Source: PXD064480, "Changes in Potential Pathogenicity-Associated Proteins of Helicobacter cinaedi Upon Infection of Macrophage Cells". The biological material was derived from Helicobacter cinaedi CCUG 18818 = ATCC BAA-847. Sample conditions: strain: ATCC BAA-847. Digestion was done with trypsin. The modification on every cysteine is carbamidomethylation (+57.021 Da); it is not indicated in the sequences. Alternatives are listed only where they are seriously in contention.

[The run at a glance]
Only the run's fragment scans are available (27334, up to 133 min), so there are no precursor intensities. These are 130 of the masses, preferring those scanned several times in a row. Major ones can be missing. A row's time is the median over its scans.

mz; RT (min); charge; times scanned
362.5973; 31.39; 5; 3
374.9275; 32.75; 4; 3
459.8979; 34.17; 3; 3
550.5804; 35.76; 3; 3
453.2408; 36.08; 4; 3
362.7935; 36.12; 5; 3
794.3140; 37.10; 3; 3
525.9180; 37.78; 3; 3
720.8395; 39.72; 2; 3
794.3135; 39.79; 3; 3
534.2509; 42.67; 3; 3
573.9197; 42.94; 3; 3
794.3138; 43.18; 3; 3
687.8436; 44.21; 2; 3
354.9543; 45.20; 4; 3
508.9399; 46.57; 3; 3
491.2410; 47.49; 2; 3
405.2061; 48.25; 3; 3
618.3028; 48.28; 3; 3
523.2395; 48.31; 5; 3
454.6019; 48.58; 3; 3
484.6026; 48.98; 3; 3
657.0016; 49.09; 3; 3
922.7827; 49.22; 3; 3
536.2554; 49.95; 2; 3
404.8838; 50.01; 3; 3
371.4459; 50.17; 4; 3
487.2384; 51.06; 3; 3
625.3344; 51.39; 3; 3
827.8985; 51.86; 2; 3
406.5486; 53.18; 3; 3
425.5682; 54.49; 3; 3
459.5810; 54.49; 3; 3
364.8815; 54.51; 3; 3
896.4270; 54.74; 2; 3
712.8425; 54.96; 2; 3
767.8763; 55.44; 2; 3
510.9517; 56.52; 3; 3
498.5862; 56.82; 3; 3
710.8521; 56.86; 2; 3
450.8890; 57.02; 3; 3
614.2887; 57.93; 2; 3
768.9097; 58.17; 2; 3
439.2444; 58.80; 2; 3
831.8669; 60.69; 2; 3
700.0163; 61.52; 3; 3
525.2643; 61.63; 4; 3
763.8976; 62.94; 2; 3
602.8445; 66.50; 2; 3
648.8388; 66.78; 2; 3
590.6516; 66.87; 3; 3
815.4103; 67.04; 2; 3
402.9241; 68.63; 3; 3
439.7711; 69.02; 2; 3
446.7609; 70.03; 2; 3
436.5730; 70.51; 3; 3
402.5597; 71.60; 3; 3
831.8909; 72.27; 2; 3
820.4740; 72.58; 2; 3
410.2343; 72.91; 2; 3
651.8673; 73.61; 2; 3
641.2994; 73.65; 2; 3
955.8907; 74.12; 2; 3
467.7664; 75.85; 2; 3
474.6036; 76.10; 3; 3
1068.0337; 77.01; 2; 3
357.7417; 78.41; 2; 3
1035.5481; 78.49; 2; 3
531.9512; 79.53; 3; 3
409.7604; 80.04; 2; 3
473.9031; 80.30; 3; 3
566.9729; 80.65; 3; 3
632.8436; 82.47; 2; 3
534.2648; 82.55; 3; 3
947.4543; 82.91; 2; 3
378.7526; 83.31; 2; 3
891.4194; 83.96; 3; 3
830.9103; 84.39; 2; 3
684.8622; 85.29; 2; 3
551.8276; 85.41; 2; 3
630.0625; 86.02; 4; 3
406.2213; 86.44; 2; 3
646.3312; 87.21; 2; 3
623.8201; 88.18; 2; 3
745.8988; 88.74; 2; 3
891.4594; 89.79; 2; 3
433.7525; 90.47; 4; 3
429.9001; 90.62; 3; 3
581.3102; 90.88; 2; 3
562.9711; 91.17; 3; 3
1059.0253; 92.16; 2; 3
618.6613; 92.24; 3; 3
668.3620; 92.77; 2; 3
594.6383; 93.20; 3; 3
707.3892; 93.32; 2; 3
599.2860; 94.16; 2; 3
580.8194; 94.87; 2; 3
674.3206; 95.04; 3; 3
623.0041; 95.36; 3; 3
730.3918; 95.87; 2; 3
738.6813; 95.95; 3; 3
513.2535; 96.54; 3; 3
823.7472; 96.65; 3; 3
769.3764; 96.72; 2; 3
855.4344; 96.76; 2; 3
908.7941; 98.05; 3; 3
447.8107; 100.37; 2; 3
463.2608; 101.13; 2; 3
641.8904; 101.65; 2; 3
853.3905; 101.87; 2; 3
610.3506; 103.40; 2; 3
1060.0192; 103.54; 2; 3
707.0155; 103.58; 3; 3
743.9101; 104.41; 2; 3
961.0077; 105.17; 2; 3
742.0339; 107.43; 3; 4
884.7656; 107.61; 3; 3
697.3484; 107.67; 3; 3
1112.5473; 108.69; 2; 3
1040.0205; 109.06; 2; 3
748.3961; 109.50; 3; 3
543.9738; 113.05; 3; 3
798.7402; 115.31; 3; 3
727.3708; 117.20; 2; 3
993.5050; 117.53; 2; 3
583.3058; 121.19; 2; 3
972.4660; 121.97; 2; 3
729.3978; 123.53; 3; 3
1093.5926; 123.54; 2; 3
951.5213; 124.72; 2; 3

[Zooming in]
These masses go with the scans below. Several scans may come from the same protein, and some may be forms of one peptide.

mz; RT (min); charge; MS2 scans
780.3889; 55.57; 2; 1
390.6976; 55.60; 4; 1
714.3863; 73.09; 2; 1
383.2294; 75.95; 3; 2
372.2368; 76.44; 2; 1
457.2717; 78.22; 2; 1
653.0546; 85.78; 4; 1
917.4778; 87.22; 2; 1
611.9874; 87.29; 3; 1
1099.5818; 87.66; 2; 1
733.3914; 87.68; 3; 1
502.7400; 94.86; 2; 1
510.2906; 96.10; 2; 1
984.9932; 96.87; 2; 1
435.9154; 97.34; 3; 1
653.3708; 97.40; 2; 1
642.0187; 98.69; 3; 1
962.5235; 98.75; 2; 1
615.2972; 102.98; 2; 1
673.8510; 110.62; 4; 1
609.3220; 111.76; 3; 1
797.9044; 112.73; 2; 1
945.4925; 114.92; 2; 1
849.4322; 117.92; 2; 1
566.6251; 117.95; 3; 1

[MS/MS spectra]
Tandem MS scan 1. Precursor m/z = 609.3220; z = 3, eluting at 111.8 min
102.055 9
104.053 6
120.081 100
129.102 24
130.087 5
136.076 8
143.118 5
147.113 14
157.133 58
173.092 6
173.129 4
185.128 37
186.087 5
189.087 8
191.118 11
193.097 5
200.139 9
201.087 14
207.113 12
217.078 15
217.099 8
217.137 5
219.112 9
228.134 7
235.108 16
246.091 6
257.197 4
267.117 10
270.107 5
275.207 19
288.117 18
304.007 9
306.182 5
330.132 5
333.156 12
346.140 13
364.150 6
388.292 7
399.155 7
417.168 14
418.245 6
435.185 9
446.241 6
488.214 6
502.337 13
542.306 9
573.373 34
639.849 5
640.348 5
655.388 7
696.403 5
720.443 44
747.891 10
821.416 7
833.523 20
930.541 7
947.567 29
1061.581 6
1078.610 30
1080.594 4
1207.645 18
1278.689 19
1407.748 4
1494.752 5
Assigned peaks:
147.113	y1 +K
275.207	y2 +K
388.292	y3 +I
502.337	y4 +N
573.373	y5 +A
720.443	y6 +F
833.523	y7 +L
947.567	y8 +N
1078.610	y9 +M
1207.645	y10 +E
1278.689	y11 +A
639.849	y11++
1407.748	y12 +E
1494.752	y13 +S
747.891	y13++
821.416	y14++ +F
185.128	b2 +LA
129.102	y1-H2O
130.087	y1-NH3
257.197	y2-H2O
930.541	y8-NH3
1061.581	y9-NH3
157.133	a2
173.092	internal-EA-CO
186.087	internal-AN
191.118	internal-AF-CO
200.139	internal-NL-CO
201.087	internal-EA
207.113	internal-FS-CO
217.099	internal-FS-H2O
219.112	internal-AF
228.134	internal-NL
235.108	internal-FS
246.091	internal-MN
270.107	internal-SEA-H2O
288.117	internal-SEA
330.132	internal-EAE
333.156	internal-FAN
346.140	internal-FSE-H2O
364.150	internal-FSE
435.185	internal-AFSE
446.241	internal-NLFA
488.214	internal-EMNL
102.055	immonium E
104.053	immonium M
120.081	immonium F
640.348	y11++ iso1
Leading candidate: LAFSEAEMNLFANIKK
Posterior probability: 99%

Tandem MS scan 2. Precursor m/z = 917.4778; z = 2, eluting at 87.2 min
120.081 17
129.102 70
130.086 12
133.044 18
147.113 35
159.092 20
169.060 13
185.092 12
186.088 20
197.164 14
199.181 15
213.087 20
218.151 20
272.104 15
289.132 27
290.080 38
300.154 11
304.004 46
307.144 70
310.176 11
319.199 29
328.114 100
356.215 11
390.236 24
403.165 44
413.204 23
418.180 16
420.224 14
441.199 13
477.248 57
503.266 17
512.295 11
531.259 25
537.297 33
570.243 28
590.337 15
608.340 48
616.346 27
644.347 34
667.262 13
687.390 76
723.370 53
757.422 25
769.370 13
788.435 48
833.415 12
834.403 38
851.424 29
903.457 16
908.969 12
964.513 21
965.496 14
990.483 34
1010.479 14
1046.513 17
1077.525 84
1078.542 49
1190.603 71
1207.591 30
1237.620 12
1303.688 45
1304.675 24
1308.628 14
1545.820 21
Assigned peaks:
147.113	y1 +K
307.144	y2 +C
420.224	y3 +L
477.248	y4 +G
590.337	y5 +I
687.390	y6 +P
788.435	y7 +T
903.457	y8 +D
990.483	y9 +S
1077.525	y10 +S
1190.603	y11 +L
1303.688	y12 +L
1545.820	y14 +EI
289.132	b2 +KC
418.180	b3 +E
531.259	b4 +I
644.347	b5 +L
757.422	b6 +L
1046.513	b9 +SSD
129.102	y1-H2O
130.086	y1-NH3
272.104	b2-NH3
503.266	a4
616.346	a5
908.969	precursor-NH3++
290.080	internal-CE
356.215	internal-EIL
403.165	internal-CEI
133.044	immonium C(cam)
Leading candidate: KCEILLSSDTPIGLCK
Posterior probability: 99%

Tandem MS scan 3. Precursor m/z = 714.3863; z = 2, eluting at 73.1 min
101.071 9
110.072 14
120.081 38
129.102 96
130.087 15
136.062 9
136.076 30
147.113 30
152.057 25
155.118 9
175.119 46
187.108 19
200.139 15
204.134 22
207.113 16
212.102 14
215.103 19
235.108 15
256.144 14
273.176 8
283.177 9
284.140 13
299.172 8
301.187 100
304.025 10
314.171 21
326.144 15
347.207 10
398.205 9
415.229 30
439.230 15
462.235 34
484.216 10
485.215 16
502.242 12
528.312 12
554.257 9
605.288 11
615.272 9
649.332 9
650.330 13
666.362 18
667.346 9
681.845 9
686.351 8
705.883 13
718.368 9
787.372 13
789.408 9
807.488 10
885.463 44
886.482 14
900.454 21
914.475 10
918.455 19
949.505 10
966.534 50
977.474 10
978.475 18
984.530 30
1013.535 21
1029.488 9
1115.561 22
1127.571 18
Assigned peaks:
147.113	y1 +K
204.134	y2 +G
301.187	y3 +P
415.229	y4 +N
528.312	y5 +L
966.534	y9
650.330	y12++ +AFD
200.139	b2 +KA
347.207	b3 +F
462.235	b4 +D
787.372	b7 +PNN
900.454	b8 +I
1013.535	b9 +L
1127.571	b10 +N
129.102	y1-H2O
130.087	y1-NH3
187.108	y2-NH3
283.177	y3-H2O
398.205	y4-NH3
949.505	y9-NH3
326.144	internal-PNN
439.230	internal-PNNI
120.081	immonium F
Leading candidate: KAFDPNNILNPGK
Posterior probability: 99%

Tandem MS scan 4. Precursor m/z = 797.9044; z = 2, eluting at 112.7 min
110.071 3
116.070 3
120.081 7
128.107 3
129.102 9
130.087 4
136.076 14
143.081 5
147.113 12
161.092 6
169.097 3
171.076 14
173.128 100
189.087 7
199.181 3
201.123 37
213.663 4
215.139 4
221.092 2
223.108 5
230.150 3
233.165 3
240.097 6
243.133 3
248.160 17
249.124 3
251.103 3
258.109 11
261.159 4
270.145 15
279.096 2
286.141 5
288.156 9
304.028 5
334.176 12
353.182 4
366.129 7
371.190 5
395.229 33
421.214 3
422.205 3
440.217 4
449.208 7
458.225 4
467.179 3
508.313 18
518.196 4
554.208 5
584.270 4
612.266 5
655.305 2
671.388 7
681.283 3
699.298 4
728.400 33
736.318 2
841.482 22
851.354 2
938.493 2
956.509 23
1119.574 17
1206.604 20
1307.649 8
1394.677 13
Assigned peaks:
147.113	y1 +K
248.160	y2 +T
395.229	y3 +F
508.313	y4 +I
728.400	y6 +GY
841.482	y7 +I
956.509	y8 +D
1119.574	y9 +Y
1206.604	y10 +S
1307.649	y11 +T
1394.677	y12 +S
201.123	b2 +SL
288.156	b3 +S
129.102	y1-H2O
130.087	y1-NH3
230.150	y2-H2O
938.493	y8-H2O
270.145	b3-H2O
371.190	b4-H2O
458.225	b5-H2O
736.318	b7-H2O
173.128	a2
161.092	internal-ST-CO
171.076	internal-ST-H2O
189.087	internal-ST
221.092	internal-GY
223.108	internal-SY-CO
233.165	internal-IF-CO
249.124	internal-FT
251.103	internal-SY
261.159	internal-IF
279.096	internal-YD
286.141	internal-DIG
334.176	internal-IGY
366.129	internal-SYD
467.179	internal-TSYD
120.081	immonium F
136.076	immonium Y
Leading candidate: SLSTSYDIGYIFTK
Posterior probability: 99%

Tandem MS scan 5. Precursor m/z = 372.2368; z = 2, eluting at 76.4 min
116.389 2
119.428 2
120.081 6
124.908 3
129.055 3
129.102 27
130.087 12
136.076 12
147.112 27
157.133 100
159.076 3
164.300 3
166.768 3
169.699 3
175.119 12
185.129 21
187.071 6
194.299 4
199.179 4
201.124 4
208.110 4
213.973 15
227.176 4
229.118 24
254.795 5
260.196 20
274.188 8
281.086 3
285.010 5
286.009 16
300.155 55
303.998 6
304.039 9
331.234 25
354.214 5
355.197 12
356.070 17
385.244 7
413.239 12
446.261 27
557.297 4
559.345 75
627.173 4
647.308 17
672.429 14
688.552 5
Assigned peaks:
147.112	y1 +K
260.196	y2 +L
331.234	y3 +A
446.261	y4 +D
559.345	y5 +L
672.429	y6 +L
185.129	b2 +AL
413.239	b4 +LD
129.102	y1-H2O
130.087	y1-NH3
157.133	a2
385.244	a4
159.076	internal-DA-CO
187.071	internal-DA
199.179	internal-LL-CO
201.124	internal-LD-CO
227.176	internal-LL
229.118	internal-LD
300.155	internal-LDA
Leading candidate: ALLDALK
Posterior probability: 99%

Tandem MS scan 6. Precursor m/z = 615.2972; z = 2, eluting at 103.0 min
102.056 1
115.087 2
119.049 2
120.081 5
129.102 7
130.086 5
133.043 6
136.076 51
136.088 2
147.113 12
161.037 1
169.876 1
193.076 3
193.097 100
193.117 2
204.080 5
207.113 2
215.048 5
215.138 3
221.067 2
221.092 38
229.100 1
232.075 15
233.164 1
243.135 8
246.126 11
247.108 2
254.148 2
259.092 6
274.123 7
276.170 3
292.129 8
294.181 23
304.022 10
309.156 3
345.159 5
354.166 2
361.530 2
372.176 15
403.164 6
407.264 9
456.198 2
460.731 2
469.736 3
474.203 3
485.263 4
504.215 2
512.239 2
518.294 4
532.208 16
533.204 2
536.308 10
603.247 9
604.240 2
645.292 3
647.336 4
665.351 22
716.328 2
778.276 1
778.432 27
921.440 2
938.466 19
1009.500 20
Assigned peaks:
147.113	y1 +K
294.181	y2 +F
407.264	y3 +I
536.308	y4 +E
665.351	y5 +E
778.432	y6 +I
938.466	y7 +C
469.736	y7++
1009.500	y8 +A
221.092	b2 +GY
292.129	b3 +A
129.102	y1-H2O
130.086	y1-NH3
276.170	y2-H2O
518.294	y4-H2O
647.336	y5-H2O
921.440	y7-NH3
460.731	y7-H2O++
193.097	a2
204.080	internal-AC-CO
215.138	internal-IE-CO
232.075	internal-AC
243.135	internal-IE
246.126	internal-CI-CO
259.092	internal-EE
274.123	internal-CI
345.159	internal-ACI
354.166	internal-IEE-H2O
372.176	internal-IEE
403.164	internal-CIE
474.203	internal-ACIE
485.263	internal-IEEI
532.208	internal-CIEE
102.056	immonium E
120.081	immonium F
133.043	immonium C(cam)
136.076	immonium Y
Leading candidate: GYACIEEIFK
Posterior probability: 99%

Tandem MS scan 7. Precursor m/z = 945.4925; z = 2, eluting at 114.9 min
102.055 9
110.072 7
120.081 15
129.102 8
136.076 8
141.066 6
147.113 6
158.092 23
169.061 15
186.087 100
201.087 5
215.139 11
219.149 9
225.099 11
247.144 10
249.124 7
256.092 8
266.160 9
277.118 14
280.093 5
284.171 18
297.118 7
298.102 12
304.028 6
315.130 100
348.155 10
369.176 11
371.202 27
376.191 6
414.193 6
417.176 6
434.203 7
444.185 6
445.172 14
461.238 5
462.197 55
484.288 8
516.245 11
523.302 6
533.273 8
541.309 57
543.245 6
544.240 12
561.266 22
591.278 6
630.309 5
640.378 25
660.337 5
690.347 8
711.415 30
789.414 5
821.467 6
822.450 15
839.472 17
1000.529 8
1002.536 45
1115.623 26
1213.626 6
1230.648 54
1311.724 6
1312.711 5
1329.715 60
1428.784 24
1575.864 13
Assigned peaks: nothing assigned
Leading candidate: no confident match

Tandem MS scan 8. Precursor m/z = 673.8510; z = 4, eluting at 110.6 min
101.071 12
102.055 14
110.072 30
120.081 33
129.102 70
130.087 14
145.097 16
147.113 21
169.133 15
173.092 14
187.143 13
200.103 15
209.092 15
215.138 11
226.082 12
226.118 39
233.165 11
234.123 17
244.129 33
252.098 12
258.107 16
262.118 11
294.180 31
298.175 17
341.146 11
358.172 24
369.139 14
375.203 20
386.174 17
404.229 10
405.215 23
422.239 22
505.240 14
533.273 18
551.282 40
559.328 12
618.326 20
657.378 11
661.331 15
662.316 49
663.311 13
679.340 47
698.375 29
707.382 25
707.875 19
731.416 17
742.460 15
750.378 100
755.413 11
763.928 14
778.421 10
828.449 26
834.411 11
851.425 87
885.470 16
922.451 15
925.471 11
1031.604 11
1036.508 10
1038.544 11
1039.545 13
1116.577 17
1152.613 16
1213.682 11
Assigned peaks:
147.113	y1 +K
294.180	y2 +F
422.239	y3 +Q
551.282	y4 +E
679.340	y5 +Q
750.378	y6 +A
851.425	y7 +T
922.451	y8 +A
1036.508	y9 +N
244.129	b2 +DK
358.172	b3 +N
505.240	b4 +F
618.326	b5 +L
731.416	b6 +I
1116.577	b9 +TFH
405.215	b10+++ +P
707.382	b12++ +VT
763.928	b13++ +L
828.449	b14++ +E
885.470	b15++ +N
129.102	y1-H2O
130.087	y1-NH3
404.229	y3-H2O
533.273	y4-H2O
661.331	y5-H2O
662.316	y5-NH3
834.411	y7-NH3
226.118	b2-H2O
341.146	b3-NH3
698.375	b12-H2O++
755.413	b13-NH3++
145.097	internal-AT-CO
173.092	internal-AT
187.143	internal-IT-CO
200.103	internal-AQ
215.138	internal-IT
234.123	internal-NF-CO
258.107	internal-QE
262.118	internal-NF
298.175	internal-PVT
375.203	internal-NFL
101.071	immonium Q
102.055	immonium E
110.072	immonium H
120.081	immonium F
Leading candidate: DKNFLITFHPVTLENATAQEQFK picked at isotope +1
Posterior probability: 99%

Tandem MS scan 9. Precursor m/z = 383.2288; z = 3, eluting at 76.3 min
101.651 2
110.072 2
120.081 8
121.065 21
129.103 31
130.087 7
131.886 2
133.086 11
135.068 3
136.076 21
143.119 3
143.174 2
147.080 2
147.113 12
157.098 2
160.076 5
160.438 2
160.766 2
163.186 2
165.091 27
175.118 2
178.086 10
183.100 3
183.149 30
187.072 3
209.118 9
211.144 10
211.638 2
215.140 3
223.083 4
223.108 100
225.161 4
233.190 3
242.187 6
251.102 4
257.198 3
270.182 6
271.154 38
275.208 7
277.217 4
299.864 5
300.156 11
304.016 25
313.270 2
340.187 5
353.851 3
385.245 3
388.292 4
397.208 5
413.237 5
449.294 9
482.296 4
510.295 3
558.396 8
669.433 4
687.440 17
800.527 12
Assigned peaks:
147.113	y1 +K
275.208	y2 +K
388.292	y3 +L
558.396	y5 +GI
687.440	y6 +E
800.527	y7 +L
449.294	y8++ +P
299.864	y8+++
251.102	b2 +SY
129.103	y1-H2O
130.087	y1-NH3
257.198	y2-H2O
669.433	y6-H2O
223.108	a2
300.156	internal-LEG
340.187	internal-PLE
397.208	internal-PLEG
413.237	internal-LEGI
510.295	internal-PLEGI
136.076	immonium Y
Leading candidate: SYPLEGILKK
Posterior probability: 99%

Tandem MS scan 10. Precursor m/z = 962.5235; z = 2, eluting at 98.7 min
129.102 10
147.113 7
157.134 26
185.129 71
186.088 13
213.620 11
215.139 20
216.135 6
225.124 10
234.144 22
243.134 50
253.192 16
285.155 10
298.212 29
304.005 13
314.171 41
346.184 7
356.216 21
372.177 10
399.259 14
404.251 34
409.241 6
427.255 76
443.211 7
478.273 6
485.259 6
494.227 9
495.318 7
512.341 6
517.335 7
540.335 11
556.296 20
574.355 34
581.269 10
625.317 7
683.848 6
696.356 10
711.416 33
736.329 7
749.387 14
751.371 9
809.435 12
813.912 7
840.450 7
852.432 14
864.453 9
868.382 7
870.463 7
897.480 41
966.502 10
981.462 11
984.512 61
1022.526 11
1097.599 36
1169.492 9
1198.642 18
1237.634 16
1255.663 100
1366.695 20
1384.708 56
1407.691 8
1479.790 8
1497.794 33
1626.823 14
Assigned peaks:
147.113	y1 +K
234.144	y2 +S
404.251	y4 +GL
517.335	y5 +I
574.355	y6 +G
711.416	y7 +H
840.450	y8 +E
897.480	y9 +G
984.512	y10 +S
1097.599	y11 +L
1198.642	y12 +T
1255.663	y13 +G
1384.708	y14 +E
1497.794	y15 +L
1626.823	y16 +E
813.912	y16++
870.463	y17++ +I
185.129	b2 +IA
298.212	b3 +I
427.255	b4 +E
540.335	b5 +L
129.102	y1-H2O
216.135	y2-H2O
966.502	y10-H2O
1366.695	y14-H2O
683.848	y14-H2O++
1479.790	y15-H2O
409.241	b4-H2O
809.435	b8-H2O
157.134	a2
399.259	a4
512.341	a5
215.139	internal-TL
225.124	internal-IE-H2O
243.134	internal-IE
314.171	internal-AIE
356.216	internal-IEL
372.177	internal-ELE
485.259	internal-IELE
Leading candidate: IAIELEGTLSGEHGIGLSK
Posterior probability: 99%

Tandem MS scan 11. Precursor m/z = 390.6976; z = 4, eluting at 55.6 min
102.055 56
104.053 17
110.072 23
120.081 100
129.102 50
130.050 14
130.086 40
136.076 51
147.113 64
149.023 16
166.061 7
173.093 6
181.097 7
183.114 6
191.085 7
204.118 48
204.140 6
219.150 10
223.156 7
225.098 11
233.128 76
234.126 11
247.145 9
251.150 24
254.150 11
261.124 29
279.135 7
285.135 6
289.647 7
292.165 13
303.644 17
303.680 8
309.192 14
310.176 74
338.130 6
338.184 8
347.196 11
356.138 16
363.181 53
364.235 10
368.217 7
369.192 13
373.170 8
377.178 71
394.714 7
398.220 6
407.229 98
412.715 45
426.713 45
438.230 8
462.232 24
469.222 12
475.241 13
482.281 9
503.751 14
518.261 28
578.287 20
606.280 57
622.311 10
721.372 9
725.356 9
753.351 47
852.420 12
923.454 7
Assigned peaks:
147.113	y1 +K
310.176	y2 +Y
407.229	y3 +P
204.118	y3++
356.138	b3 +MSH
469.222	b4 +L
606.280	b5 +H
303.644	b5++
753.351	b6 +F
377.178	b6++
852.420	b7 +V
426.713	b7++
923.454	b8 +A
462.232	b8++
129.102	y1-H2O
130.086	y1-NH3
292.165	y2-H2O
518.261	y4-H2O
338.130	b3-H2O
503.751	b9-H2O++
191.085	a2
578.287	a5
725.356	a6
173.093	internal-AT
219.150	internal-FV-CO
223.156	internal-HL-CO
225.098	internal-SH
233.128	internal-PY-CO
247.145	internal-FV
251.150	internal-HL
261.124	internal-PY
285.135	internal-HF
338.184	internal-SHL
398.220	internal-LHF
475.241	internal-SHLH
102.055	immonium E
104.053	immonium M
110.072	immonium H
120.081	immonium F
136.076	immonium Y
Leading candidate: MSHLHFVATEPYK
Posterior probability: 99%

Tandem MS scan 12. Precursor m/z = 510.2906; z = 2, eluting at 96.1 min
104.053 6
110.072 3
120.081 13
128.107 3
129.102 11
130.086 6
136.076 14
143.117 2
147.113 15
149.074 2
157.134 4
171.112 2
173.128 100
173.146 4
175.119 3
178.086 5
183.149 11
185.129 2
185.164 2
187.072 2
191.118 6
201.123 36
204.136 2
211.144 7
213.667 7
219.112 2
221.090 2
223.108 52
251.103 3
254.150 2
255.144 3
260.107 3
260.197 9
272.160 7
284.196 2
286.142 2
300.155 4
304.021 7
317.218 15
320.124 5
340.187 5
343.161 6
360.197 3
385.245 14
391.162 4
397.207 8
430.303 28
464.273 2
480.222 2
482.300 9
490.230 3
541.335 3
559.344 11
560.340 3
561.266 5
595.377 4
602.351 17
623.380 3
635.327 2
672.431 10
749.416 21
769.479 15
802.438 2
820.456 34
Compared with scan 9, the neutral mass is about 128.10 Da lighter. Shared peaks include that scan's b2 and y1. Shifted by that mass, divided by the ion's charge: that scan's y3 to 260.197 (y2 here), y5 to 430.303 (y4 here), y6 to 559.344 (y5 here), y7 to 672.431 (y6 here), y8++ to 385.245 (y7++ here).
Assigned peaks:
147.113	y1 +K
260.197	y2 +L
430.303	y4 +GI
559.344	y5 +E
672.431	y6 +L
769.479	y7 +P
385.245	y7++
251.103	b2 +SY
129.102	y1-H2O
130.086	y1-NH3
541.335	y5-H2O
223.108	a2
284.196	internal-GIL
300.155	internal-LEG
340.187	internal-PLE
397.207	internal-PLEG
623.380	internal-PLEGIL
136.076	immonium Y
Leading candidate: SYPLEGILK
Posterior probability: 90%

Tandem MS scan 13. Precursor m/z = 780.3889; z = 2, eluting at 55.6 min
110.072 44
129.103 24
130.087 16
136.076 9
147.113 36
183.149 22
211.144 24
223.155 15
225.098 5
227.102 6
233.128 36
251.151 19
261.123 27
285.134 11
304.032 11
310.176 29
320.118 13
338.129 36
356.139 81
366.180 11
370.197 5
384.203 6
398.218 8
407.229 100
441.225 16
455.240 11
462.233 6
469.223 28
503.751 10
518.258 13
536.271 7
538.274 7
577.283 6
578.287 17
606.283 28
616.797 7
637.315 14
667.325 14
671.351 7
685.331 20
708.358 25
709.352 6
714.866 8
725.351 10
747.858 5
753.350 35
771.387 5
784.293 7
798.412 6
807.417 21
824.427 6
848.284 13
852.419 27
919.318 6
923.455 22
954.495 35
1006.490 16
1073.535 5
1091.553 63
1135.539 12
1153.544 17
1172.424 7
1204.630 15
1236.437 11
The same neutral mass as scan 11, in a different charge state and at about the same time. Recurring here: that scan's b5, b6, b7, b8, b8++, y1, y2 and y3.
Assigned peaks:
147.113	y1 +K
310.176	y2 +Y
407.229	y3 +P
536.271	y4 +E
637.315	y5 +T
708.358	y6 +A
807.417	y7 +V
954.495	y8 +F
1091.553	y9 +H
1204.630	y10 +L
671.351	y11++ +H
714.866	y12++ +S
356.139	b3 +MSH
469.223	b4 +L
606.283	b5 +H
753.350	b6 +F
852.419	b7 +V
923.455	b8 +A
462.233	b8++
1153.544	b10 +TE
129.103	y1-H2O
130.087	y1-NH3
518.258	y4-H2O
1073.535	y9-H2O
338.129	b3-H2O
1006.490	b9-H2O
503.751	b9-H2O++
1135.539	b10-H2O
616.797	b11-H2O++
441.225	a4
578.287	a5
725.351	a6
824.427	a7
771.387	precursor-H2O++
223.155	internal-HL-CO
225.098	internal-SH
227.102	internal-EP
233.128	internal-PY-CO
251.151	internal-HL
261.123	internal-PY
285.134	internal-HF
384.203	internal-HFV
398.218	internal-LHF
455.240	internal-HFVA
110.072	immonium H
136.076	immonium Y
Leading candidate: MSHLHFVATEPYK
Posterior probability: 99%

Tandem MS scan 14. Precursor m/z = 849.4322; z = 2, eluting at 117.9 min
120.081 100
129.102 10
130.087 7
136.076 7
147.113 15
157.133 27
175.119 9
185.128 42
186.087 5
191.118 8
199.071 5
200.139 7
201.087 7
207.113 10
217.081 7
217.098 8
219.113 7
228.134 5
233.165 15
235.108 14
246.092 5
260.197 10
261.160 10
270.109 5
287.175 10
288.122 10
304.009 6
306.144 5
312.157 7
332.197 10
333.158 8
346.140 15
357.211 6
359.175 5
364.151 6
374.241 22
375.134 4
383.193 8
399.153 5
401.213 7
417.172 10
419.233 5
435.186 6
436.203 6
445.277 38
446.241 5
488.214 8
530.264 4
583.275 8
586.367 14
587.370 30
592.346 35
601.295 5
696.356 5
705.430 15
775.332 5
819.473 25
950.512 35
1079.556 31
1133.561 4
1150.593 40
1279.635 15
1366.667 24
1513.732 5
Relative to scan 1, the neutral mass is about 128.09 Da lighter. The peaks in common include that scan's b2 and y1. Moved by the same mass: scan 1's y3 to 260.197 (y2 here), y4 to 374.241 (y3 here), y5 to 445.277 (y4 here), y6 to 592.346 (y5 here), y7 to 705.430 (y6 here).
Assigned peaks:
147.113	y1 +K
260.197	y2 +I
374.241	y3 +N
445.277	y4 +A
592.346	y5 +F
705.430	y6 +L
819.473	y7 +N
950.512	y8 +M
1079.556	y9 +E
1150.593	y10 +A
1279.635	y11 +E
1366.667	y12 +S
1513.732	y13 +F
185.128	b2 +LA
332.197	b3 +F
419.233	b4 +S
129.102	y1-H2O
130.087	y1-NH3
357.211	y3-NH3
1133.561	y10-NH3
530.264	b5-H2O
601.295	b6-H2O
157.133	a2
186.087	internal-AN
191.118	internal-AF-CO
199.071	internal-SE-H2O
200.139	internal-NL-CO
201.087	internal-EA
207.113	internal-FS-CO
217.081	internal-SE
217.098	internal-FS-H2O
219.113	internal-AF
228.134	internal-NL
233.165	internal-LF-CO
235.108	internal-FS
246.092	internal-MN
261.160	internal-LF
306.144	internal-AFS
333.158	internal-FAN
346.140	internal-FSE-H2O
359.175	internal-MNL
364.151	internal-FSE
375.134	internal-EMN
435.186	internal-AFSE
446.241	internal-NLFA
488.214	internal-EMNL
120.081	immonium F
Leading candidate: LAFSEAEMNLFANIK
Posterior probability: 99%

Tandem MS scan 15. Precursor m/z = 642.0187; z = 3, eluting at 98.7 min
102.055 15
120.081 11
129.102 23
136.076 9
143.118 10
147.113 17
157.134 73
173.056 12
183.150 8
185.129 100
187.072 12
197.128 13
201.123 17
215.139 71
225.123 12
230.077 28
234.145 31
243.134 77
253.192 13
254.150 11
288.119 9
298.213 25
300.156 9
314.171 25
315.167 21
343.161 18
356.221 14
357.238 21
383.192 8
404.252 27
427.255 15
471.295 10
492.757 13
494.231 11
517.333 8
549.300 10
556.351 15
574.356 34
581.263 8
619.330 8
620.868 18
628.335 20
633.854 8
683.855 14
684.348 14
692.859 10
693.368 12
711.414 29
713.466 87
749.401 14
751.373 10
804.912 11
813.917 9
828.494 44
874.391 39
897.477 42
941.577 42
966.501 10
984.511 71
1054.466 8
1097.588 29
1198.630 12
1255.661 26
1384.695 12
Same neutral mass as scan 10, in a different charge state and at about the same time. Shared peaks include scan 10's y6, y7, y9, y10, y11, y13, y14 and y16++.
Assigned peaks:
147.113	y1 +K
234.145	y2 +S
404.252	y4 +GL
517.333	y5 +I
574.356	y6 +G
711.414	y7 +H
897.477	y9 +GE
984.511	y10 +S
492.757	y10++
1097.588	y11 +L
549.300	y11++
1255.661	y13 +GT
628.335	y13++
1384.695	y14 +E
692.859	y14++
749.401	y15++ +L
813.917	y16++ +E
185.129	b2 +IA
298.213	b3 +I
427.255	b4 +E
129.102	y1-H2O
556.351	y6-H2O
966.501	y10-H2O
619.330	y13-H2O++
683.855	y14-H2O++
684.348	y14-NH3++
804.912	y16-H2O++
157.134	a2
187.072	internal-EG
197.128	internal-TL-H2O
201.123	internal-LS
215.139	internal-TL
225.123	internal-IE-H2O
243.134	internal-IE
288.119	internal-EGT
300.156	internal-LEG
314.171	internal-AIE
356.221	internal-IEL
102.055	immonium E
Leading candidate: IAIELEGTLSGEHGIGLSK
Posterior probability: 99%

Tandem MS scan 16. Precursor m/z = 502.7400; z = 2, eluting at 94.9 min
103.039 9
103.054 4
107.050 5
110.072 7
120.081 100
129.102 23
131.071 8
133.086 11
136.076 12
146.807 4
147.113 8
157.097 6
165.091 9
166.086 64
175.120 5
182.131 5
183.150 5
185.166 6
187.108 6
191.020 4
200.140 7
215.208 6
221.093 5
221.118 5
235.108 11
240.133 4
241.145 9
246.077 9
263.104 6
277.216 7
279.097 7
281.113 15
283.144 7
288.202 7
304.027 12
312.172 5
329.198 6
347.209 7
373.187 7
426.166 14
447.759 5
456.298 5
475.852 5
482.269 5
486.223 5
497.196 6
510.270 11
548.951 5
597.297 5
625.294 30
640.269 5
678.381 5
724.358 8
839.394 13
Assigned peaks:
166.086	y1 +F
281.113	y2 +D
200.140	b2 +KA
347.209	b3 +F
510.270	b4 +Y
625.294	b5 +D
724.358	b6 +V
839.394	b7 +D
263.104	y2-H2O
640.269	y5-H2O
182.131	b2-H2O
329.198	b3-H2O
279.097	internal-YD
426.166	internal-FYD
120.081	immonium F
136.076	immonium Y
Leading candidate: KAFYDVDF
Posterior probability: 99%

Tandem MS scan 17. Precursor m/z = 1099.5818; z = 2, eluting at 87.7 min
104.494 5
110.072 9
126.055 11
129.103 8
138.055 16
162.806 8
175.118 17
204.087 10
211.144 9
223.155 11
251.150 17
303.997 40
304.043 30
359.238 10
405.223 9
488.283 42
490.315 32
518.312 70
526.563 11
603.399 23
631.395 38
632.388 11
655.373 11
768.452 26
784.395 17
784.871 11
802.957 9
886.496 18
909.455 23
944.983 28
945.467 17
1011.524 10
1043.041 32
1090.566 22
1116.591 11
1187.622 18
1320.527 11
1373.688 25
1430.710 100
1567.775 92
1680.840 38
Assigned peaks:
175.118	y1 +R
359.238	y3 +AI
488.283	y4 +E
886.496	y8
1116.591	y10 +TE
1187.622	y11 +A
1373.688	y13 +GE
1430.710	y14 +G
1567.775	y15 +H
784.395	y15++
1680.840	y16 +L
909.455	y17++ +H
944.983	y18++ +A
1043.041	y20++ +PV
211.144	b2 +IP
518.312	b5 +VAH
631.395	b6 +L
768.452	b7 +H
1011.524	b10 +GGE
490.315	a5
603.399	a6
1090.566	precursor-H2O++
223.155	internal-HL-CO
251.150	internal-HL
405.223	internal-PVAH
110.072	immonium H
Leading candidate: IPVAHLHGGEATEGLIDEAIR
Posterior probability: 99%

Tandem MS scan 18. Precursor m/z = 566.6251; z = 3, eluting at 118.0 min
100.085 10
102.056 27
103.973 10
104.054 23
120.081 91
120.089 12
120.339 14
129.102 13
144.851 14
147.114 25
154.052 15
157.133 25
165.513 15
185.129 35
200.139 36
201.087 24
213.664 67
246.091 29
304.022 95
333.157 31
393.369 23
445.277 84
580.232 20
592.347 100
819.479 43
Same neutral mass as scan 14, at another charge and at about the same time. Recurring here: that scan's b2, y1, y4, y5 and y7.
Assigned peaks:
147.114	y1 +K
445.277	y4 +ANI
592.347	y5 +F
819.479	y7 +NL
185.129	b2 +LA
129.102	y1-H2O
157.133	a2
201.087	internal-EA
246.091	internal-MN
333.157	internal-FAN
102.056	immonium E
104.054	immonium M
120.081	immonium F
Leading candidate: LAFSEAEMNLFANIK
Posterior probability: 90%

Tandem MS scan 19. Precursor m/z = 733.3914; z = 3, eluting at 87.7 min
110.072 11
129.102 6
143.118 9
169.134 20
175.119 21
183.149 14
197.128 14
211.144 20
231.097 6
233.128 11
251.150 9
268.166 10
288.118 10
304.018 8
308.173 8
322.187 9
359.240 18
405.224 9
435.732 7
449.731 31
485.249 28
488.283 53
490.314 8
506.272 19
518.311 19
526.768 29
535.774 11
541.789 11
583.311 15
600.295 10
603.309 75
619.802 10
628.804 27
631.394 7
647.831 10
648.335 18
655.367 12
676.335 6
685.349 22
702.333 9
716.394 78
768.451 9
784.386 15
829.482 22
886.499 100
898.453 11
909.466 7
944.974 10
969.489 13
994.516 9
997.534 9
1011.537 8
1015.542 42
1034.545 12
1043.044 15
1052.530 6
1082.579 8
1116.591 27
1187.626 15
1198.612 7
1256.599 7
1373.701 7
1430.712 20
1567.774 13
The same neutral mass as scan 17, at another charge and at about the same time. Recurring here: that scan's y11, y13, y14, y15, y15++, y17++, y18++ and y20++.
Assigned peaks:
175.119	y1 +R
359.240	y3 +AI
488.283	y4 +E
603.309	y5 +D
716.394	y6 +I
829.482	y7 +L
886.499	y8 +G
1015.542	y9 +E
1116.591	y10 +T
1187.626	y11 +A
1373.701	y13 +GE
1430.712	y14 +G
1567.774	y15 +H
784.386	y15++
909.466	y17++ +HL
944.974	y18++ +A
994.516	y19++ +V
1043.044	y20++ +P
211.144	b2 +IP
518.311	b5 +VAH
631.394	b6 +L
768.451	b7 +H
1011.537	b10 +GGE
506.272	b10++
1082.579	b11 +A
541.789	b11++
685.349	b14++ +TEG
997.534	y9-H2O
583.311	b12-H2O++
647.831	b13-H2O++
676.335	b14-H2O++
183.149	a2
490.314	a5
169.134	internal-PV-CO
197.128	internal-PV
231.097	internal-TE
251.150	internal-HL
268.166	internal-PVA
288.118	internal-TEG
308.173	internal-VAH
322.187	internal-AHL
405.224	internal-PVAH
655.367	internal-PVAHLH
110.072	immonium H
Leading candidate: IPVAHLHGGEATEGLIDEAIR
Posterior probability: 99%

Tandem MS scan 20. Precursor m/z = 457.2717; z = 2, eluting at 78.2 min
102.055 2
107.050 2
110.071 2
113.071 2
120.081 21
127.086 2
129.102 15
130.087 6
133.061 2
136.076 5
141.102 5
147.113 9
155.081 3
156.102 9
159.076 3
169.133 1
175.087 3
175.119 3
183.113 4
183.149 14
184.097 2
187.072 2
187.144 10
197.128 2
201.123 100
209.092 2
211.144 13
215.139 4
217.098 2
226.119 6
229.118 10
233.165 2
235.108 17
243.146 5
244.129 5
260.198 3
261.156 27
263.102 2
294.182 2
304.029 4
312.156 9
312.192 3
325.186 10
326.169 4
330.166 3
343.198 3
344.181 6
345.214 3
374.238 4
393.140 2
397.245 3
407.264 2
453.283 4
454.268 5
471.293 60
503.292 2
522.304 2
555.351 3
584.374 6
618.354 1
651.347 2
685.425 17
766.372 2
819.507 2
Assigned peaks:
147.113	y1 +K
261.156	y2 +N
374.238	y3 +I
471.293	y4 +P
584.374	y5 +L
685.425	y6 +T
229.118	b2 +DI
330.166	b3 +T
129.102	y1-H2O
130.087	y1-NH3
243.146	y2-H2O
244.129	y2-NH3
453.283	y4-H2O
454.268	y4-NH3
312.156	b3-H2O
201.123	a2
183.149	internal-LP-CO
187.144	internal-IT-CO
197.128	internal-IT-H2O
211.144	internal-LP
215.139	internal-IT
294.182	internal-TLP-H2O
312.192	internal-TLP
325.186	internal-PIN
Leading candidate: DITLPINK
Posterior probability: 99%

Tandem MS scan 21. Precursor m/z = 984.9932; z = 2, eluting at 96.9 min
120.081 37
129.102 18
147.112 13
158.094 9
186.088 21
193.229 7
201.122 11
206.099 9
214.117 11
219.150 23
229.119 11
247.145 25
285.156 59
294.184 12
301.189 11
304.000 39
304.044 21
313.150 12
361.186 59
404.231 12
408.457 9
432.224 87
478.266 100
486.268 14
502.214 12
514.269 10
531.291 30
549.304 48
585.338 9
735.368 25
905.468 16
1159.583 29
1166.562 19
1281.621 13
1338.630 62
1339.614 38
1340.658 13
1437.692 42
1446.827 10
Assigned peaks:
147.112	y1 +K
294.184	y2 +F
478.266	y4 +PS
549.304	y5 +A
735.368	y7 +GE
905.468	y9 +GL
1166.562	y12 +SSS
1281.621	y13 +N[Deamidated]
1338.630	y14 +G
1437.692	y15 +V
247.145	b2 +FV
361.186	b3 +N
432.224	b4 +A
531.291	b5 +V
129.102	y1-H2O
514.269	b5-NH3
219.150	a2
404.231	a4
158.094	internal-NA-CO
186.088	internal-NA
214.117	internal-VN
285.156	internal-VNA
120.081	immonium F
Leading candidate: FVNAVVGN[Deamidated]SSSGLGEAPSFK picked at isotope +1
Posterior probability: 90%

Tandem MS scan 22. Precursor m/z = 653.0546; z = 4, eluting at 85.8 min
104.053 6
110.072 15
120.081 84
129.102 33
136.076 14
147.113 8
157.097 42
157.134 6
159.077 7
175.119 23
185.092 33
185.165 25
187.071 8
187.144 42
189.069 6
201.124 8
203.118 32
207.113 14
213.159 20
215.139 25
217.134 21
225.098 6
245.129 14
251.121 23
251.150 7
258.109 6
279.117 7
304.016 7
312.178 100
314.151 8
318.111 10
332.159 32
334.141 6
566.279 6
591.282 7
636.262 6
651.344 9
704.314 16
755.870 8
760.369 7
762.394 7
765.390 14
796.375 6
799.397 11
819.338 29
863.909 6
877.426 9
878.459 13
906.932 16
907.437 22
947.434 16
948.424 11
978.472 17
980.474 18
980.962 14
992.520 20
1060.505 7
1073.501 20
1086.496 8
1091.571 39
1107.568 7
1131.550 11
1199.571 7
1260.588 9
Assigned peaks: nothing assigned
Leading candidate: not identified

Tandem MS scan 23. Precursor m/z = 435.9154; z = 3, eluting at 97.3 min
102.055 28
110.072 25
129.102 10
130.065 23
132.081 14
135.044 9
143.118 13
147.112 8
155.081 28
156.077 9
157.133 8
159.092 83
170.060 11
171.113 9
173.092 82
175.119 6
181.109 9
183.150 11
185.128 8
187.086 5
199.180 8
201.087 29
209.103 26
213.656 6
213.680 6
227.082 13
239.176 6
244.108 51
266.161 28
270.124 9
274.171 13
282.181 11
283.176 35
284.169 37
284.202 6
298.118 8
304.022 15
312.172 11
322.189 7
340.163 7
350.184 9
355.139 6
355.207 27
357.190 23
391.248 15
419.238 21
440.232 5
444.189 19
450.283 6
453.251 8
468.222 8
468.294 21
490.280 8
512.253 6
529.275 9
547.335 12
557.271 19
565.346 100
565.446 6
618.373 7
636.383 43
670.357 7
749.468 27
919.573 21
Assigned peaks:
147.112	y1 +K
284.169	y2 +H
355.207	y3 +A
468.294	y4 +L
565.346	y5 +P
283.176	y5++
636.383	y6 +A
749.468	y7 +L
919.573	y9 +GL
201.087	b2 +AE
444.189	b4 +WG
557.271	b5 +L
670.357	b6 +L
129.102	y1-H2O
266.161	y2-H2O
450.283	y4-H2O
173.092	a2
529.275	a5
143.118	internal-GL-CO
157.133	internal-LA-CO
171.113	internal-GL
181.109	internal-AH-CO
185.128	internal-LA
209.103	internal-AH
244.108	internal-WG
282.181	internal-LAP
322.189	internal-LAH
357.190	internal-WGL
419.238	internal-PLAH
102.055	immonium E
110.072	immonium H
159.092	immonium W
Leading candidate: AEWGLLAPLAHK
Posterior probability: 99%

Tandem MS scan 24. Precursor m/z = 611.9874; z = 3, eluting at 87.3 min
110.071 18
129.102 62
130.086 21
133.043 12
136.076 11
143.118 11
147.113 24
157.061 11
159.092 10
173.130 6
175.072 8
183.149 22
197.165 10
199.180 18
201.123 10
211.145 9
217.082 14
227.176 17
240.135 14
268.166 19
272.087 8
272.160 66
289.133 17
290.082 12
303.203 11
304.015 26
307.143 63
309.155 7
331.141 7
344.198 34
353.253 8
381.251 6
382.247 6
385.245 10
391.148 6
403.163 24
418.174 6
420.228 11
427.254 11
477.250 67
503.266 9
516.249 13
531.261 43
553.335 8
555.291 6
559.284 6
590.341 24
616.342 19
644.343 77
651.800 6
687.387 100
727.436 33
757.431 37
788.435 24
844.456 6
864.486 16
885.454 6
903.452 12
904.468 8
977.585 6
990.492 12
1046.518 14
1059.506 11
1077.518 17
Same neutral mass as scan 2, in a different charge state and at about the same time. The peaks in common include scan 2's y3, y4, y5, y6, y7, y8, y9 and y10.
Assigned peaks:
147.113	y1 +K
307.143	y2 +C
420.228	y3 +L
477.250	y4 +G
590.341	y5 +I
687.387	y6 +P
344.198	y6++
788.435	y7 +T
903.452	y8 +D
990.492	y9 +S
1077.518	y10 +S
289.133	b2 +KC
418.174	b3 +E
531.261	b4 +I
644.343	b5 +L
757.431	b6 +L
844.456	b7 +S
1046.518	b9 +SD
129.102	y1-H2O
130.086	y1-NH3
885.454	y8-H2O
1059.506	y10-H2O
503.266	a4
157.061	internal-SS-H2O
173.130	internal-LS-CO
175.072	internal-SS
183.149	internal-PI-CO
199.180	internal-IL-CO
201.123	internal-LS
211.145	internal-PI
217.082	internal-DT
227.176	internal-IL
268.166	internal-PIG
290.082	internal-CE
331.141	internal-GLC
381.251	internal-PIGL
391.148	internal-SSDT
403.163	internal-CEI
516.249	internal-CEIL
133.043	immonium C(cam)
Leading candidate: KCEILLSSDTPIGLCK
Posterior probability: 99%

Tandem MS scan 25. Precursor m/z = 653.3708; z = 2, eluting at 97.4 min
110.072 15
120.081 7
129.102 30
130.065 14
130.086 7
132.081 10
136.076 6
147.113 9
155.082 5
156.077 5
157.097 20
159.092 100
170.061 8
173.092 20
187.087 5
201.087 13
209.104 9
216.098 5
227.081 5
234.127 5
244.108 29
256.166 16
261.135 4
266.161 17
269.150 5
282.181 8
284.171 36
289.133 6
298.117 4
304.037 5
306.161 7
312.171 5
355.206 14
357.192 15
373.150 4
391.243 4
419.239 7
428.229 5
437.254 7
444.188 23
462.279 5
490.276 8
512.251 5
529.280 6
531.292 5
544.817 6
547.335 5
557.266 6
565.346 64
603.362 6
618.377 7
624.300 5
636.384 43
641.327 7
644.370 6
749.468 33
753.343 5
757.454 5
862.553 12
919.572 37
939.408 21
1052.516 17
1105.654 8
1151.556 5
Same neutral mass as scan 23, in a different charge state and at about the same time. The peaks in common include scan 23's b5, y1, y2, y3, y5, y6, y7 and y9.
Assigned peaks:
147.113	y1 +K
284.171	y2 +H
355.206	y3 +A
565.346	y5 +PL
636.384	y6 +A
749.468	y7 +L
862.553	y8 +L
919.572	y9 +G
1105.654	y10 +W
201.087	b2 +AE
444.188	b4 +WG
557.266	b5 +L
129.102	y1-H2O
130.086	y1-NH3
266.161	y2-H2O
544.817	y10-NH3++
173.092	a2
529.280	a5
644.370	precursor-H2O++
209.104	internal-AH
244.108	internal-WG
282.181	internal-LAP
357.192	internal-WGL
373.150	internal-EWG
419.239	internal-PLAH
110.072	immonium H
159.092	immonium W
Leading candidate: AEWGLLAPLAHK
Posterior probability: 99%

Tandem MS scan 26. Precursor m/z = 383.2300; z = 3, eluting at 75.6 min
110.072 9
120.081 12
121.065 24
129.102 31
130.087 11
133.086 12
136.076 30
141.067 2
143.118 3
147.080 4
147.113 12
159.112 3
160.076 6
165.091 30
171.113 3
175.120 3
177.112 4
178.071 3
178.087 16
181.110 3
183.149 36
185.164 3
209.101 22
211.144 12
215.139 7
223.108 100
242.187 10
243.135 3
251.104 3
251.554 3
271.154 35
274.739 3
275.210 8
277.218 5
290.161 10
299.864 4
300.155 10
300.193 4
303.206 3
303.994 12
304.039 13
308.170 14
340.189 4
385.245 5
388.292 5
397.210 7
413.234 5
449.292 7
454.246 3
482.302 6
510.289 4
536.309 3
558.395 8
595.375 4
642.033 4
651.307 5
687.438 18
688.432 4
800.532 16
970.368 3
Same precursor as scan 9. Recurring here: scan 9's y1, y2, y3, y5, y6, y7, y8++ and y8+++.
Assigned peaks:
147.113	y1 +K
275.210	y2 +K
388.292	y3 +L
558.395	y5 +GI
687.438	y6 +E
800.532	y7 +L
449.292	y8++ +P
299.864	y8+++
251.104	b2 +SY
129.102	y1-H2O
130.087	y1-NH3
223.108	a2
300.155	internal-LEG
340.189	internal-PLE
397.210	internal-PLEG
510.289	internal-PLEGI
136.076	immonium Y
Leading candidate: SYPLEGILKK
Posterior probability: 99%

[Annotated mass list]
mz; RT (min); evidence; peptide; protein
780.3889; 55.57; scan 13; MSHLHFVATEPYK; neuC
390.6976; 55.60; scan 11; MSHLHFVATEPYK; neuC
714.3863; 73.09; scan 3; KAFDPNNILNPGK; glcD
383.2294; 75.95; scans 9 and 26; SYPLEGILKK; neuC
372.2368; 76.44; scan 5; ALLDALK; neuC
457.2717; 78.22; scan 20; DITLPINK; neuC
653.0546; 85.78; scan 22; unlabelled; -
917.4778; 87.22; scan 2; KCEILLSSDTPIGLCK; neuC
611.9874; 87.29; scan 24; KCEILLSSDTPIGLCK; neuC
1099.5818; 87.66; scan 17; IPVAHLHGGEATEGLIDEAIR; neuC
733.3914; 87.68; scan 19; IPVAHLHGGEATEGLIDEAIR; neuC
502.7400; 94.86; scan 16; KAFYDVDF; neuC
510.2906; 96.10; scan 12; SYPLEGILK; neuC
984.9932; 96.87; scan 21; FVNAVVGN[Deamidated]SSSGLGEAPSFK picked at isotope +1; neuC
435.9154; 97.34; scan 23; AEWGLLAPLAHK; neuC
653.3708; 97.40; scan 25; AEWGLLAPLAHK; neuC
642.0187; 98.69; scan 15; IAIELEGTLSGEHGIGLSK; glcD
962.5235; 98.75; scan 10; IAIELEGTLSGEHGIGLSK; glcD
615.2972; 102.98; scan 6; GYACIEEIFK; glcD
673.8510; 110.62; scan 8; DKNFLITFHPVTLENATAQEQFK picked at isotope +1; neuC
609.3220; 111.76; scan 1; LAFSEAEMNLFANIKK; glcD
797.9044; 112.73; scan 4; SLSTSYDIGYIFTK; neuC
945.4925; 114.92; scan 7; unlabelled; -
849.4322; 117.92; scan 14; LAFSEAEMNLFANIK; glcD
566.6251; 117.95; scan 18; LAFSEAEMNLFANIK; glcD

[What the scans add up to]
- Scans 1, 3, 6, 10, 14, 15 and 18: 5 peptides of Glycolate oxidase (glcD, A0AAI8MPB1). These scans cover residues 397-425 and 431-458 of its 464 residues.
- Scans 2, 4, 5, 8, 9, 11, 12, 13, 16, 17, 19, 20, 21, 23, 24, 25 and 26: 12 peptides of UDP-N-acetyl-D-glucosamine 2-epimerase, UDP-hydrolysing (neuC, A0AAI8MMK9). These scans cover residues 16-27, 55-78, 120-140, 146-158, 203-246, 287-306 and 373-389 of its 389 residues.